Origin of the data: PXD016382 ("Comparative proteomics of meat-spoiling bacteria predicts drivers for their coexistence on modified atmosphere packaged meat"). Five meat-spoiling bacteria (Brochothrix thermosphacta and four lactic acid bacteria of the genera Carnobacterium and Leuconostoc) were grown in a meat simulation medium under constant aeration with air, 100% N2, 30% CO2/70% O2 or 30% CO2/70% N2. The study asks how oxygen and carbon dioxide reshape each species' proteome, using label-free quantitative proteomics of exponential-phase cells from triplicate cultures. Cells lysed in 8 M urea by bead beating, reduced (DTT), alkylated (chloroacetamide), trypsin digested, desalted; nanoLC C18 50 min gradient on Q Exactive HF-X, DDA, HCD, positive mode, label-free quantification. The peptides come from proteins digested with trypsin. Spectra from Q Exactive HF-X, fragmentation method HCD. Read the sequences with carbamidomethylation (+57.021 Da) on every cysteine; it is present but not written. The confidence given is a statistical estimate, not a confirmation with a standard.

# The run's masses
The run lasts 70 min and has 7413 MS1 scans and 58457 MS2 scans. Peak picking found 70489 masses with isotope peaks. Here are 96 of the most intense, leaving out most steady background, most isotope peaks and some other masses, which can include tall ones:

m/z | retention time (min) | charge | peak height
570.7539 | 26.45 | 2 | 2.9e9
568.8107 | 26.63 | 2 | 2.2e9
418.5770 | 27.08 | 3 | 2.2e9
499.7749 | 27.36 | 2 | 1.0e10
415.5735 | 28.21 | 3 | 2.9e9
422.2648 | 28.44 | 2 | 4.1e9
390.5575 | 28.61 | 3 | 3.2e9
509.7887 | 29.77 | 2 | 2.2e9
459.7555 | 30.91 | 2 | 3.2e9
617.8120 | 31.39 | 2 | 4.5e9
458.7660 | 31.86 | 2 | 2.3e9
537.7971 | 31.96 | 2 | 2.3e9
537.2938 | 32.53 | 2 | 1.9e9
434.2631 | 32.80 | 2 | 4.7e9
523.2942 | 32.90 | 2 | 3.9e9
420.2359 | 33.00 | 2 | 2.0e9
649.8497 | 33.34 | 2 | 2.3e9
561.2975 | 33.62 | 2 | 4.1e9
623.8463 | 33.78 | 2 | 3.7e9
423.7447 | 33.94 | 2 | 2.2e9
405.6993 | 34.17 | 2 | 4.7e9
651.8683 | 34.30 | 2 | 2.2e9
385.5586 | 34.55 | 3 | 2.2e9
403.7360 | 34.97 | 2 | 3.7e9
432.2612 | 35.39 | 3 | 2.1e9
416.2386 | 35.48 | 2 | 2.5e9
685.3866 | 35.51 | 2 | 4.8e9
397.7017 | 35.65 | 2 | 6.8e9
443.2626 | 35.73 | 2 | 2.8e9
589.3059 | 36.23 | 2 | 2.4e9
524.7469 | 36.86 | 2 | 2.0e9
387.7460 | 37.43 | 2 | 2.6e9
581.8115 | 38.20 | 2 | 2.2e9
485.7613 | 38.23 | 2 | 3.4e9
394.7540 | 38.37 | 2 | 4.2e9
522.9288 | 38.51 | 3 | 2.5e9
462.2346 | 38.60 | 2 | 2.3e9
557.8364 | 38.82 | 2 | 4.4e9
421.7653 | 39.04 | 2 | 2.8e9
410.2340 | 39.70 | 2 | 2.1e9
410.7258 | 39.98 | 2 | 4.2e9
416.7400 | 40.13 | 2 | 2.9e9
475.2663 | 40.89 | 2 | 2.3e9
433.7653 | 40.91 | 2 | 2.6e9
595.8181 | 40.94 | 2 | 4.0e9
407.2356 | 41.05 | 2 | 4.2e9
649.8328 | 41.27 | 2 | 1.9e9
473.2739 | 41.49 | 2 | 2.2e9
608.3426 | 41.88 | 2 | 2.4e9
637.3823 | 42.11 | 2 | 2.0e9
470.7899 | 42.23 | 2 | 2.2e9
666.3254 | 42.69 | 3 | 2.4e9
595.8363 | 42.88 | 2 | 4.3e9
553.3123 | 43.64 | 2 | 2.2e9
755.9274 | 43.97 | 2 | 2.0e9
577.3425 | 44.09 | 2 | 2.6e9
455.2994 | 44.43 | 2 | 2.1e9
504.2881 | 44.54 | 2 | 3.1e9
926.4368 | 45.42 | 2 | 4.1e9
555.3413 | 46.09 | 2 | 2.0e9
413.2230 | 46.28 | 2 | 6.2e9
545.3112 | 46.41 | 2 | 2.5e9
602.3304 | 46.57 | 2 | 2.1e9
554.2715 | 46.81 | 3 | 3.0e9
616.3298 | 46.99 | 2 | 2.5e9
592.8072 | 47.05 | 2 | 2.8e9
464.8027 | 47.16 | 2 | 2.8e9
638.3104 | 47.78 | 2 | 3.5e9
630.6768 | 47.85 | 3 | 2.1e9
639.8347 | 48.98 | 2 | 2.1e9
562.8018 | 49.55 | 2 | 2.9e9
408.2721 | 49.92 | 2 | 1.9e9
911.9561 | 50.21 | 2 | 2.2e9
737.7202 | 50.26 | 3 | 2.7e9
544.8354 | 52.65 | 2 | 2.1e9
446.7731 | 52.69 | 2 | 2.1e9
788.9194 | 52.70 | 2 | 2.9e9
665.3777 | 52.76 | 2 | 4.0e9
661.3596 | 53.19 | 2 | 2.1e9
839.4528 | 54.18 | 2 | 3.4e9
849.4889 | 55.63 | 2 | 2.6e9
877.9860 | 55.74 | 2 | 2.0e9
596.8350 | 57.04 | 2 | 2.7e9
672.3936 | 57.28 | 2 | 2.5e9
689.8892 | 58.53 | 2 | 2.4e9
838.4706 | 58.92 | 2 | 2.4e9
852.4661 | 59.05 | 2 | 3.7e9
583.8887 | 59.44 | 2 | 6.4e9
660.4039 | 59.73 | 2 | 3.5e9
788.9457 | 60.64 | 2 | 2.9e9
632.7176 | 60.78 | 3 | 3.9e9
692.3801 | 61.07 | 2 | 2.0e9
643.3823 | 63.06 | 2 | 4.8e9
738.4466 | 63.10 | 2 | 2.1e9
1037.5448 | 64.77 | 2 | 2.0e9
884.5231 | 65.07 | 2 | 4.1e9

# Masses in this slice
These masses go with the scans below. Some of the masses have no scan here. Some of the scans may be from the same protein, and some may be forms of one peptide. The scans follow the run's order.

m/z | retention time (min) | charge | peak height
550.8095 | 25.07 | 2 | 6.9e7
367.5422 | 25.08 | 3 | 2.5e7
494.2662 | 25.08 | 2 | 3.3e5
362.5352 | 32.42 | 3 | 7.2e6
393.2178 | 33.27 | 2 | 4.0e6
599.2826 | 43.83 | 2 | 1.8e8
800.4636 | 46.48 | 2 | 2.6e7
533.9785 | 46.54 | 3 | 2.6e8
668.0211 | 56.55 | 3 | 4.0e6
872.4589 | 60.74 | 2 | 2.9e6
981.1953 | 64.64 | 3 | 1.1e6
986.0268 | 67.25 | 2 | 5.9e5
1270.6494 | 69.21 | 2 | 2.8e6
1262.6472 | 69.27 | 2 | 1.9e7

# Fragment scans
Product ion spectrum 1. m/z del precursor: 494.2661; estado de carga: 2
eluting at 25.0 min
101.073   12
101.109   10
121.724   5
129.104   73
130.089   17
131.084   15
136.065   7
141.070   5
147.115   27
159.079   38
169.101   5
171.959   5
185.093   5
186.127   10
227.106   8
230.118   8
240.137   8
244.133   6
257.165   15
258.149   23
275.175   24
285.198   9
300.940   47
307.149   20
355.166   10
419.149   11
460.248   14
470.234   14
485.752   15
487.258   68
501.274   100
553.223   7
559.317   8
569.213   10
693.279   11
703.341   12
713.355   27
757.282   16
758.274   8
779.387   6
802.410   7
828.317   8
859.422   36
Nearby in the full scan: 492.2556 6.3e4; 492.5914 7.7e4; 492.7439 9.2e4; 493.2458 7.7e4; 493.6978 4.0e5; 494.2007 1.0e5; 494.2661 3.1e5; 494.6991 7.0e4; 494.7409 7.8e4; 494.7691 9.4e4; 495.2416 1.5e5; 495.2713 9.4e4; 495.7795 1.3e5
Likeliest peptide: KGVSDPEQK
Assignment confidence: 99%
Fragment ions: 101.073 = immonium Q, 101.109 = a1, 129.104 = y1-H2O, 130.089 = y1-NH3, 147.115 = y1, 169.101 = b2-NH3, 186.127 = b2, 227.106 = PE internal, 244.133 = b5^2, 257.165 = y2-H2O, 258.149 = y2-NH3, 275.175 = y2, 285.198 = b3, 355.166 = PEQ internal, 470.234 = b5-NH3, 485.752 = p-NH3^2, 487.258 = b5, 501.274 = y4, 703.341 = y6, 713.355 = b7, 802.410 = y7, 859.422 = y8

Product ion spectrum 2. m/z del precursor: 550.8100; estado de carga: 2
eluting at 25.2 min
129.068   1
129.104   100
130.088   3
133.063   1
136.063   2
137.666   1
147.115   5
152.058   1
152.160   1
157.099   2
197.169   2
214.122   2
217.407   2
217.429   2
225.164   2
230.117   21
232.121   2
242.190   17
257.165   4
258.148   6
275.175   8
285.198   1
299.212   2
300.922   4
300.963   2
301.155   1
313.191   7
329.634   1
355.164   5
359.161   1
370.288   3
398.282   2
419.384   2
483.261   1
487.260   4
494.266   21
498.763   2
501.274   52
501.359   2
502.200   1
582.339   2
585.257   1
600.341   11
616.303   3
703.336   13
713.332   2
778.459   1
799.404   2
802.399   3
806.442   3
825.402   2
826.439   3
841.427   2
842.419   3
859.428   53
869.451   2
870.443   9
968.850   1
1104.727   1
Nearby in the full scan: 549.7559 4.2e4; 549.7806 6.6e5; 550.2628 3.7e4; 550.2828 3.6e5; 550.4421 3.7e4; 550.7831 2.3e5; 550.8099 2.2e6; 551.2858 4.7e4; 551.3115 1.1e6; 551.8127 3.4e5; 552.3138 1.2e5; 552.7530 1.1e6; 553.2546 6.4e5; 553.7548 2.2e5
Compared with scan 1, the neutral mass is about 113.09 Da heavier. The two peak together, so the shorter may have broken off the longer in the ion source. The peaks in common include that scan's y1, y2, y4, y6, y7 and y8. Shifted by that mass: that scan's b2 to 299.212 (b3 here), b3 to 398.282 (b4 here), b5 to 600.341 (b6 here), b7 to 826.439 (b8 here).
Likeliest peptide: LKGVSDPEQK
Assignment confidence: 99%
Fragment ions: 129.104 = y1-H2O, 130.088 = y1-NH3, 147.115 = y1, 157.099 = GV internal, 225.164 = b2-NH3, 242.190 = b2, 257.165 = y2-H2O, 258.148 = y2-NH3, 275.175 = y2, 285.198 = KGV internal, 299.212 = b3, 355.164 = PEQ internal, 359.161 = GVSD internal, 370.288 = a4, 398.282 = b4, 483.261 = y4-H2O, 494.266 = y9^2, 501.274 = y4, 582.339 = b6-H2O, 600.341 = b6, 616.303 = y5, 703.336 = y6, 802.399 = y7, 826.439 = b8, 859.428 = y8

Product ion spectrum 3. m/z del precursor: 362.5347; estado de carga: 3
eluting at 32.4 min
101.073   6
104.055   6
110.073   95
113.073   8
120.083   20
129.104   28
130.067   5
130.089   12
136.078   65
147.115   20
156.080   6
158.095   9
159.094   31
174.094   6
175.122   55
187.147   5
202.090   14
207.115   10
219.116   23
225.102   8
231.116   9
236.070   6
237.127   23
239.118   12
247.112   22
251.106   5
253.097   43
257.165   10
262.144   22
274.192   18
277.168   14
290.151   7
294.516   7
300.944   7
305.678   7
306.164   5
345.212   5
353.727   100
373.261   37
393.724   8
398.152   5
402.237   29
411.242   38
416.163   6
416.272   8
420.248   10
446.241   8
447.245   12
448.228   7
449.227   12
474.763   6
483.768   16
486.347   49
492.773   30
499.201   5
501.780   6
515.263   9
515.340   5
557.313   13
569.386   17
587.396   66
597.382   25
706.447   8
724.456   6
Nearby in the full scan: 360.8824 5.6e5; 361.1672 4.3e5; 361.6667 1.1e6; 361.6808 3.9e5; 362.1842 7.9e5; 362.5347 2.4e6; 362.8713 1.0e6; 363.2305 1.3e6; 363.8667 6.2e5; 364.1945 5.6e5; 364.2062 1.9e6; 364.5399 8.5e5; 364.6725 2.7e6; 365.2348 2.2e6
Likeliest peptide: TYD(-18.01)HTIVVR
Assignment confidence: 35%
Other candidates: T(-18.01)YDHTIVVR - 20%; TYDHT(-18.01)IVVR - 20%; none of these - 25%
The fragments leave the site open.
Fragment ions for the first candidate: 110.073 = immonium H, 136.078 = immonium Y, 158.095 = y1-NH3, 175.122 = y1, 237.127 = a2, 239.118 = HT internal, 247.112 = b2-H2O, 257.165 = y2-NH3, 274.192 = y2, 353.727 = y6-H2O^2, 373.261 = y3, 398.152 = YD(-18.01)H internal, 402.237 = y7-H2O^2, 411.242 = y7^2, 483.768 = y8-H2O^2, 486.347 = y4, 492.773 = y8^2, 499.201 = b4, 569.386 = y5-H2O, 587.396 = y5, 706.447 = y6-H2O, 724.456 = y6

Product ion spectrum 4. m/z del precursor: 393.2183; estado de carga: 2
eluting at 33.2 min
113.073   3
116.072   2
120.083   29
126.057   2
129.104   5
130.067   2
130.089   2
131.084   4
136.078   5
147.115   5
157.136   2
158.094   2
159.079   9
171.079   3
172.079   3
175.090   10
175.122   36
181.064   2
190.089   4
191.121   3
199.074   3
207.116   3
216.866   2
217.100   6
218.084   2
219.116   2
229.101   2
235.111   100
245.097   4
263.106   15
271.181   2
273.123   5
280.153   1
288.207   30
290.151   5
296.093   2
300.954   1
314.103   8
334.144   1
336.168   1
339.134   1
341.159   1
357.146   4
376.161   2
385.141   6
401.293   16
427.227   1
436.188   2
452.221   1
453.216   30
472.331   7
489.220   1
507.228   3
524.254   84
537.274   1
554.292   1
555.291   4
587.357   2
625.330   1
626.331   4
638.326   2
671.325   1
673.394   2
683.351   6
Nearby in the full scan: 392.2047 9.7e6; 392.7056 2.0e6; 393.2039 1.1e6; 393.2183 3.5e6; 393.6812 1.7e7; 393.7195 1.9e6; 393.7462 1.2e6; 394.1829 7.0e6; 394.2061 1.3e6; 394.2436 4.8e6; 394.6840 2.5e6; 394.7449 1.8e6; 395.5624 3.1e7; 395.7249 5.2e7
Likeliest peptide: ES(-18.01)DAILR
Assignment confidence: 50%
Other candidates: E(-18.01)SDAILR - 40%
The fragments leave the site open.
Fragment ions for the first candidate: 158.094 = y1-NH3, 171.079 = a2, 175.122 = y1, 181.064 = b2-H2O, 199.074 = b2, 271.181 = y2-NH3, 288.207 = y2, 296.093 = b3-H2O, 314.103 = b3, 357.146 = a4, 385.141 = b4, 401.293 = y3, 472.331 = y4, 587.357 = y5

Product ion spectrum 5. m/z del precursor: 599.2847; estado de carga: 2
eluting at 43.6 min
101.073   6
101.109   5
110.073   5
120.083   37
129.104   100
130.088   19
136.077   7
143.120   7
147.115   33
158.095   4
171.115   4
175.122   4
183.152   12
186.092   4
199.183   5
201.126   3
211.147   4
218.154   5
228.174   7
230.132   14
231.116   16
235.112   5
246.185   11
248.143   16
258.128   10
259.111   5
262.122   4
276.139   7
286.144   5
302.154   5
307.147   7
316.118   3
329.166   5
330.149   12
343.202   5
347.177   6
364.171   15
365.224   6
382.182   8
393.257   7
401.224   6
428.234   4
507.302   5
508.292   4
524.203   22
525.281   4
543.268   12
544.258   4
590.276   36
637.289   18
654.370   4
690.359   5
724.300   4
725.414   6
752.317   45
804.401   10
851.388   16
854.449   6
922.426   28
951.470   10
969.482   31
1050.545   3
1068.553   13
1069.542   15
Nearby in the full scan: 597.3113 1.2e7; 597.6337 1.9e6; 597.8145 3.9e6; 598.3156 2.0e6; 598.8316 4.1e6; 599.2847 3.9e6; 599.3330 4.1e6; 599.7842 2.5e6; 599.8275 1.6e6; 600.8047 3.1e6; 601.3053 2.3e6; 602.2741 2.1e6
Likeliest peptide: QFAVDICGCK
Assignment confidence: 99%
Fragment ions: 101.073 = a1, 101.109 = immonium K, 120.083 = immonium F, 129.104 = y1-H2O, 130.088 = y1-NH3, 143.120 = AV-CO internal, 147.115 = y1, 171.115 = AV internal, 248.143 = a2, 258.128 = b2-H2O, 259.111 = b2-NH3, 276.139 = b2, 286.144 = AVD internal, 307.147 = y2, 329.166 = b3-H2O, 330.149 = b3-NH3, 347.177 = b3, 364.171 = y3, 428.234 = b4-H2O, 524.203 = y4, 543.268 = b5-H2O, 590.276 = p-H2O^2, 637.289 = y5, 752.317 = y6, 851.388 = y7, 922.426 = y8
Probable co-eluting peptide: KVDEAFNFVK, 2+, precursor 598.83. Ions: 228.174 = b2, 246.185 = y2, 343.202 = b3, 393.257 = y3, 507.302 = y4, 654.370 = y5, 690.359 = b6, 725.414 = y6, 804.401 = b7, 854.449 = y7, 951.470 = b8, 969.482 = y8, 1050.545 = b9, 1068.553 = y9

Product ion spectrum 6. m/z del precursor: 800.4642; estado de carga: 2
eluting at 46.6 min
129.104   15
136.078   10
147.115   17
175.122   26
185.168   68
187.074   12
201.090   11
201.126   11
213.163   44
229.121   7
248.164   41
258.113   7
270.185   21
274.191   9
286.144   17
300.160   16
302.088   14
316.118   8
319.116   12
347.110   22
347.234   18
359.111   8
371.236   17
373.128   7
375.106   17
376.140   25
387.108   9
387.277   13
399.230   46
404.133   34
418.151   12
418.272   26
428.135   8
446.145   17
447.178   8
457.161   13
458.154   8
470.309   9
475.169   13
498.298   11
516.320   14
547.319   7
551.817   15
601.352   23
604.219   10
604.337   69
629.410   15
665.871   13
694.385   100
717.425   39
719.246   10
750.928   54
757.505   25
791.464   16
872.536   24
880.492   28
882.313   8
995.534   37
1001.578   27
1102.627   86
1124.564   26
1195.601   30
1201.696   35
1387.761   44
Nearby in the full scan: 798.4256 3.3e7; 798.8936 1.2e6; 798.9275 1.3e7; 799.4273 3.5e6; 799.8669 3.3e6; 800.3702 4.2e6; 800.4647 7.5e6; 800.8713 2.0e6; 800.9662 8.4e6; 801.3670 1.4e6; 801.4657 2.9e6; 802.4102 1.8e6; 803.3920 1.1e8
Likeliest peptide: VLGEVTEDKLEIVR
Assignment confidence: 99%
Fragment ions: 175.122 = y1, 185.168 = a2, 187.074 = GE internal, 201.126 = VT internal, 213.163 = b2, 229.121 = EV internal, 270.185 = b3, 274.191 = y2, 286.144 = GEV internal, 300.160 = LGE internal, 371.236 = a4, 387.277 = y3, 399.230 = b4, 498.298 = b5, 516.320 = y4, 551.817 = y9^2, 601.352 = y10^2, 629.410 = y5, 665.871 = y11^2, 694.385 = y12^2, 750.928 = y13^2, 757.505 = y6, 791.464 = p-H2O^2, 872.536 = y7, 1001.578 = y8, 1102.627 = y9, 1201.696 = y10, 1387.761 = y12

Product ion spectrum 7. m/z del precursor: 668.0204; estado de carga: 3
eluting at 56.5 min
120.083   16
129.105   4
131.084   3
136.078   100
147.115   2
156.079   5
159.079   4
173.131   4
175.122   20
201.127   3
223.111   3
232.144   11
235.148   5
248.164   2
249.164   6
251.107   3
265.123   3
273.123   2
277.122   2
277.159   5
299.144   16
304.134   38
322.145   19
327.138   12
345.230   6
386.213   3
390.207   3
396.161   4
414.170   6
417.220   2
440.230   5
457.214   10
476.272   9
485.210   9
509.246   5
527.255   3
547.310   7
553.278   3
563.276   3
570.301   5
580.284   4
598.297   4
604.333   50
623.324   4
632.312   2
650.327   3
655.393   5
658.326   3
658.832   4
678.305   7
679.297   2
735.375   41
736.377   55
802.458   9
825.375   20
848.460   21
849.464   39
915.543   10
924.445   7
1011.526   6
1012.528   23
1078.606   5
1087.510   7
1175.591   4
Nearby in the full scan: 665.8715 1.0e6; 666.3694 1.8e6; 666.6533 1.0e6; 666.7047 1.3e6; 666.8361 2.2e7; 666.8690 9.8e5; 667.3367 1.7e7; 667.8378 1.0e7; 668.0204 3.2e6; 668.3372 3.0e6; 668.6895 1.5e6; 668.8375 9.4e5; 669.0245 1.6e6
Likeliest peptide: KIIGNEFIYVFDDEATK
Assignment confidence: 99%
Fragment ions: 120.083 = immonium F, 129.105 = y1-H2O, 136.078 = immonium Y, 147.115 = y1, 248.164 = y2, 390.207 = EFI internal, 553.278 = EFIY internal, 563.276 = y5, 655.393 = b6, 678.305 = y6, 802.458 = b7, 825.375 = y7, 915.543 = b8, 924.445 = y8, 1078.606 = b9, 1087.510 = y9
Probable co-eluting peptide: ASYYLMGAMLGR, 2+, precursor 666.84. Ions: 159.079 = b2, 175.122 = y1, 232.144 = y2, 322.145 = b3, 345.230 = y3, 476.272 = y4, 485.210 = b4, 547.310 = y5, 598.297 = b5, 604.333 = y6, 735.375 = y7, 848.460 = y8, 1011.526 = y9

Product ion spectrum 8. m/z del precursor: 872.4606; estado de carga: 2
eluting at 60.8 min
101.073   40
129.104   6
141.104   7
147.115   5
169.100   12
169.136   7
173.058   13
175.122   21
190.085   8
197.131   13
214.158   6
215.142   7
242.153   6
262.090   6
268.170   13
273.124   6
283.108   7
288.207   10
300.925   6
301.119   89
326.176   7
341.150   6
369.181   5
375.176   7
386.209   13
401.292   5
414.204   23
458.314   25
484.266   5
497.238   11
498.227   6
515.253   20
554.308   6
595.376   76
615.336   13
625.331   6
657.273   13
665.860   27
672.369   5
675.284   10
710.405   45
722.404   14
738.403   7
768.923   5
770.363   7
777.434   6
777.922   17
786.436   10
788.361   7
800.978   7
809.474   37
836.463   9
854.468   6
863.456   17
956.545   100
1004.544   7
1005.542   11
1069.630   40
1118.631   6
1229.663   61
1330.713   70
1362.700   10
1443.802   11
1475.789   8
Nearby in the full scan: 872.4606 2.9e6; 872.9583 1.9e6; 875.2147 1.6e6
Likeliest peptide: GDQLTCIFVDHGLLR
Assignment confidence: 99%
Fragment ions: 101.073 = immonium Q, 173.058 = b2, 175.122 = y1, 197.131 = LT-H2O internal, 214.158 = QL-CO internal, 215.142 = LT internal, 242.153 = QL internal, 262.090 = TC internal, 273.124 = a3, 283.108 = b3-H2O, 288.207 = y2, 301.119 = b3, 375.176 = LTC internal, 386.209 = a4, 401.292 = y3, 414.204 = b4, 458.314 = y4, 497.238 = b5-H2O, 498.227 = b5-NH3, 515.253 = b5, 595.376 = y5, 615.336 = y10^2, 657.273 = b6-H2O, 665.860 = y11^2, 675.284 = b6, 710.405 = y6, 722.404 = y12^2, 770.363 = b7-H2O, 777.434 = y13-H2O^2, 777.922 = y13-NH3^2, 786.436 = y13^2, 809.474 = y7, 863.456 = p-H2O^2, 956.545 = y8, 1069.630 = y9, 1229.663 = y10, 1330.713 = y11, 1443.802 = y12

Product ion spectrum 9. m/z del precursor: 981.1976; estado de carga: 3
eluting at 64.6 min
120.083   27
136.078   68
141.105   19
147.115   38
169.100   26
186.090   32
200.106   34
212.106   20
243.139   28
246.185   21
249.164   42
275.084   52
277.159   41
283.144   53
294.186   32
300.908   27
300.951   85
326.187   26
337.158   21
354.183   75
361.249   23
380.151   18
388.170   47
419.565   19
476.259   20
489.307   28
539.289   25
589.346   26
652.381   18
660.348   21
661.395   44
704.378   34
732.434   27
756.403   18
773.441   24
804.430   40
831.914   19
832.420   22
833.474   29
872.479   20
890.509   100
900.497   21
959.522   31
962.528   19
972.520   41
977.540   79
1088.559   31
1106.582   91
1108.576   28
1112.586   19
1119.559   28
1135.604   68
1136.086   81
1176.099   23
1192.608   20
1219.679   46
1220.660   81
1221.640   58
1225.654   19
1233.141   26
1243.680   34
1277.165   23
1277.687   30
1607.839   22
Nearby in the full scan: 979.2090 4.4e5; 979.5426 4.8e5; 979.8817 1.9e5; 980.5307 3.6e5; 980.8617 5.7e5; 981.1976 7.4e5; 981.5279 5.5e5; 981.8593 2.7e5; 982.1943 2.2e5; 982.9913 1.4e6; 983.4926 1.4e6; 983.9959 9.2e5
Likeliest peptide: LNGVEFLAQGTLYTDVIESGTATAQTIK via the M+1 peak
Assignment confidence: 90%
Fragment ions: 120.083 = immonium F, 136.078 = immonium Y, 147.115 = y1, 361.249 = y3, 380.151 = YTD internal, 489.307 = y4, 660.348 = b6, 661.395 = y6, 732.434 = y7, 756.403 = b7-NH3, 773.441 = b7, 833.474 = y8, 872.479 = y9-H2O, 890.509 = y9, 959.522 = y10-H2O, 972.520 = b9, 977.540 = y10, 1088.559 = y11-H2O, 1106.582 = y11, 1112.586 = b11-H2O, 1219.679 = y12, 1225.654 = b12-H2O, 1243.680 = b12

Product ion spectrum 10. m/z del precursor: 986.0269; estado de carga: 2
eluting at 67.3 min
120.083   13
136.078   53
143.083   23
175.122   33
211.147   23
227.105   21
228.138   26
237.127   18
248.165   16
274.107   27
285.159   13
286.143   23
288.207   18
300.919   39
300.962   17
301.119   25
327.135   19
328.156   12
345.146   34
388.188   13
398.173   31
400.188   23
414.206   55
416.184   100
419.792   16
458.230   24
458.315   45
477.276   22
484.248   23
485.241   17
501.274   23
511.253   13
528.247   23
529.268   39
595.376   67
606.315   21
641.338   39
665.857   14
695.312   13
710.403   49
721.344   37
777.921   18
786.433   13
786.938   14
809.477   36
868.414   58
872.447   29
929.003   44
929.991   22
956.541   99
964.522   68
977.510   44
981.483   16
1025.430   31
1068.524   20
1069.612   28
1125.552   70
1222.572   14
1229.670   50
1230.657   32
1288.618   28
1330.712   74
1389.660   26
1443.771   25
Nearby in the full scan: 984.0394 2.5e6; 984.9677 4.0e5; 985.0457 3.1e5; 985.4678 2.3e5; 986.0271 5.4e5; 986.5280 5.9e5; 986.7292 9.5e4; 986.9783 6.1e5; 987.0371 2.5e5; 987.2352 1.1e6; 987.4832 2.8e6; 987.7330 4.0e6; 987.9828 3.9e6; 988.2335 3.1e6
Relative to scan 8, the neutral mass is about 227.13 Da heavier. Shared peaks include that scan's y5, y6, y7, y8, y10, y11, y11^2 and y13^2. Moved by the same mass: that scan's b2 to 400.188 (b4 here), b3 to 528.247 (b5 here), b4 to 641.338 (b6 here).
Likeliest peptide: (+43.01)-AIGDQLTCIFVDHGLLR
Assignment confidence: 85%
Other candidates: none of these - 15%
Fragment ions: 120.083 = immonium F, 175.122 = y1, 228.138 = b2, 285.159 = b3, 286.143 = IGD internal, 288.207 = y2, 301.119 = GDQ internal, 400.188 = b4, 414.206 = IGDQ internal, 458.230 = DQLT internal, 458.315 = y4, 528.247 = b5, 595.376 = y5, 641.338 = b6, 665.857 = y11^2, 710.403 = y6, 777.921 = y13-NH3^2, 786.433 = y13^2, 786.938 = y13^2 M+1, 809.477 = y7, 929.003 = y16^2, 956.541 = y8, 977.510 = p-NH3^2, 1229.670 = y10, 1330.712 = y11

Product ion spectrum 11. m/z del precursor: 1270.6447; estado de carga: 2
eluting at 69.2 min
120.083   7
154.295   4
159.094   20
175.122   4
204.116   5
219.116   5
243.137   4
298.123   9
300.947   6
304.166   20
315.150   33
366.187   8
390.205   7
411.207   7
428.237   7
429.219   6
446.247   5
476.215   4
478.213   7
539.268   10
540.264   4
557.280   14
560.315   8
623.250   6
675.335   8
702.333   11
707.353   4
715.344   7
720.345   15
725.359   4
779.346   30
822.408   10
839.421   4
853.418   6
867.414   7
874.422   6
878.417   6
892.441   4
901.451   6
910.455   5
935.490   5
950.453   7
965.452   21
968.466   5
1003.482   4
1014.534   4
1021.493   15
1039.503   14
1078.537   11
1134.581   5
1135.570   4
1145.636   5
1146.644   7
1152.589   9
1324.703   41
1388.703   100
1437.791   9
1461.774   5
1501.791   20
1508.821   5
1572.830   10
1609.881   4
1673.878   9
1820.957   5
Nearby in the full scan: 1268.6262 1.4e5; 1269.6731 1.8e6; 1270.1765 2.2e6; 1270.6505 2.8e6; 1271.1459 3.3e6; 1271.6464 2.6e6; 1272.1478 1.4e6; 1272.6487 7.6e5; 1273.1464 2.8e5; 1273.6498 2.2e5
Likeliest peptide: EIWQYFTALPNVLSVGVM(+15.99)GDER
Assignment confidence: 99%
Fragment ions: 120.083 = immonium F, 159.094 = immonium W, 175.122 = y1, 243.137 = b2, 304.166 = y2, 315.150 = WQ internal, 411.207 = b3-H2O, 428.237 = IWQ internal, 429.219 = b3, 476.215 = y4, 478.213 = WQY internal, 539.268 = b4-H2O, 557.280 = b4, 623.250 = y5, 702.333 = b5-H2O, 715.344 = y7-CH4SO, 720.345 = b5, 779.346 = y7, 839.421 = a6, 867.414 = b6, 878.417 = y8, 901.451 = y9-CH4SO, 950.453 = b7-H2O, 965.452 = y9, 968.466 = b7, 1014.534 = y10-CH4SO, 1021.493 = b8-H2O, 1039.503 = b8, 1078.537 = y10, 1134.581 = b9-H2O, 1135.570 = b9-NH3, 1152.589 = b9, 1324.703 = y13-CH4SO, 1388.703 = y13, 1437.791 = y14-CH4SO, 1501.791 = y14, 1508.821 = y15-CH4SO, 1572.830 = y15, 1609.881 = y16-CH4SO, 1673.878 = y16, 1820.957 = y17
Probable co-eluting peptide: FAFIGMGQILNNSPILFDGINEK, 2+, precursor 1269.68. Ions: 219.116 = b2, 366.187 = b3, 390.205 = y3, 560.315 = y5, 822.408 = y7, 1145.636 = y10

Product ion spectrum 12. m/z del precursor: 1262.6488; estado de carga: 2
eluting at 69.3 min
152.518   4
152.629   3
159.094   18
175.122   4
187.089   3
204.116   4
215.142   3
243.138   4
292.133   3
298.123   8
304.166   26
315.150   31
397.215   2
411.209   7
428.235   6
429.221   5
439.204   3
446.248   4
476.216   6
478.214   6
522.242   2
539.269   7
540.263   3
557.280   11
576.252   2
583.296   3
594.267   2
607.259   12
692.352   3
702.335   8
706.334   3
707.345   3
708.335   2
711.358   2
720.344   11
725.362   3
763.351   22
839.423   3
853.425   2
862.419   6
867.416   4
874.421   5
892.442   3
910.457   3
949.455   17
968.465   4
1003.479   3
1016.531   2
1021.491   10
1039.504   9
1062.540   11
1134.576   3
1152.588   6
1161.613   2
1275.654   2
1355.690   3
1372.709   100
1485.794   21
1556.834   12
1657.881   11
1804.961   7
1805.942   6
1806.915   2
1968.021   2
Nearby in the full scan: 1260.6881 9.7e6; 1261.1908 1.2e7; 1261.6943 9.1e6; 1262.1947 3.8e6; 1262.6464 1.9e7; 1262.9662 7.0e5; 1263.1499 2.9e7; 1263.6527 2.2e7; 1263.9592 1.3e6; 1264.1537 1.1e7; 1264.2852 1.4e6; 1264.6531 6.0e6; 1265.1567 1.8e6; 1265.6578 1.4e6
Compared with scan 11, the neutral mass is about 15.99 Da lighter. Recurring here: that scan's b5, b6, b7, b8, b9, y1, y2 and y4. Moved by the same mass: scan 11's y5 to 607.259, y7 to 763.351, y8 to 862.419, y9 to 949.455, y10 to 1062.540.
Likeliest peptide: EIWQYFTALPNVLSVGVMGDER
Assignment confidence: 99%
Fragment ions: 159.094 = immonium W, 175.122 = y1, 215.142 = a2, 243.138 = b2, 292.133 = QY internal, 304.166 = y2, 315.150 = WQ internal, 411.209 = b3-H2O, 428.235 = IWQ internal, 429.221 = b3, 439.204 = QYF internal, 476.216 = y4, 478.214 = WQY internal, 539.269 = b4-H2O, 557.280 = b4, 607.259 = y5, 692.352 = a5, 702.335 = b5-H2O, 706.334 = y6, 720.344 = b5, 763.351 = y7, 839.423 = a6, 862.419 = y8, 867.416 = b6, 949.455 = y9, 968.465 = b7, 1021.491 = b8-H2O, 1039.504 = b8, 1062.540 = y10, 1134.576 = b9-H2O, 1152.588 = b9, 1161.613 = y11, 1275.654 = y12, 1355.690 = y13-NH3, 1372.709 = y13, 1485.794 = y14, 1556.834 = y15, 1657.881 = y16, 1804.961 = y17, 1968.021 = y18

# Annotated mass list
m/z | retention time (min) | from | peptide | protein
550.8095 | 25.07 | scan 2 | LKGVSDPEQK | guaA
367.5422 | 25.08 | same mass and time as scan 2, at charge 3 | LKGVSDPEQK | guaA
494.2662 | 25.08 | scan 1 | KGVSDPEQK | guaA
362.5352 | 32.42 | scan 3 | TYD(-18.01)HTIVVR (only a guess) | guaA, if the peptide is right
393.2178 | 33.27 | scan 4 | ES(-18.01)DAILR (site uncertain) | guaA
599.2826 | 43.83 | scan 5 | QFAVDICGCK | guaA
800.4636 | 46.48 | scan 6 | VLGEVTEDKLEIVR | guaA
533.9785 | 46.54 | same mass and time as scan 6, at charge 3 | VLGEVTEDKLEIVR | guaA
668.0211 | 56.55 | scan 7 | KIIGNEFIYVFDDEATK | guaA
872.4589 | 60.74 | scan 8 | GDQLTCIFVDHGLLR | guaA
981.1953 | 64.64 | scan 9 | LNGVEFLAQGTLYTDVIESGTATAQTIK via the M+1 peak | guaA
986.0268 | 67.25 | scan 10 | (+43.01)-AIGDQLTCIFVDHGLLR | guaA
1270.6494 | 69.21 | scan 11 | EIWQYFTALPNVLSVGVM(+15.99)GDER | guaA
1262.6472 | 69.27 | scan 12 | EIWQYFTALPNVLSVGVMGDER | guaA

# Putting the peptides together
- Scans 1, 2, 4, 5, 6, 7, 8, 9, 10, 11 and 12: 10 peptides of GMP synthase [glutamine-hydrolyzing] (guaA, A0A1D2LS55). These scans cover residues 185-194, 239-255, 287-296, 298-342, 398-418 and 429-450 of its 511 residues. Scan 3 may belong here too.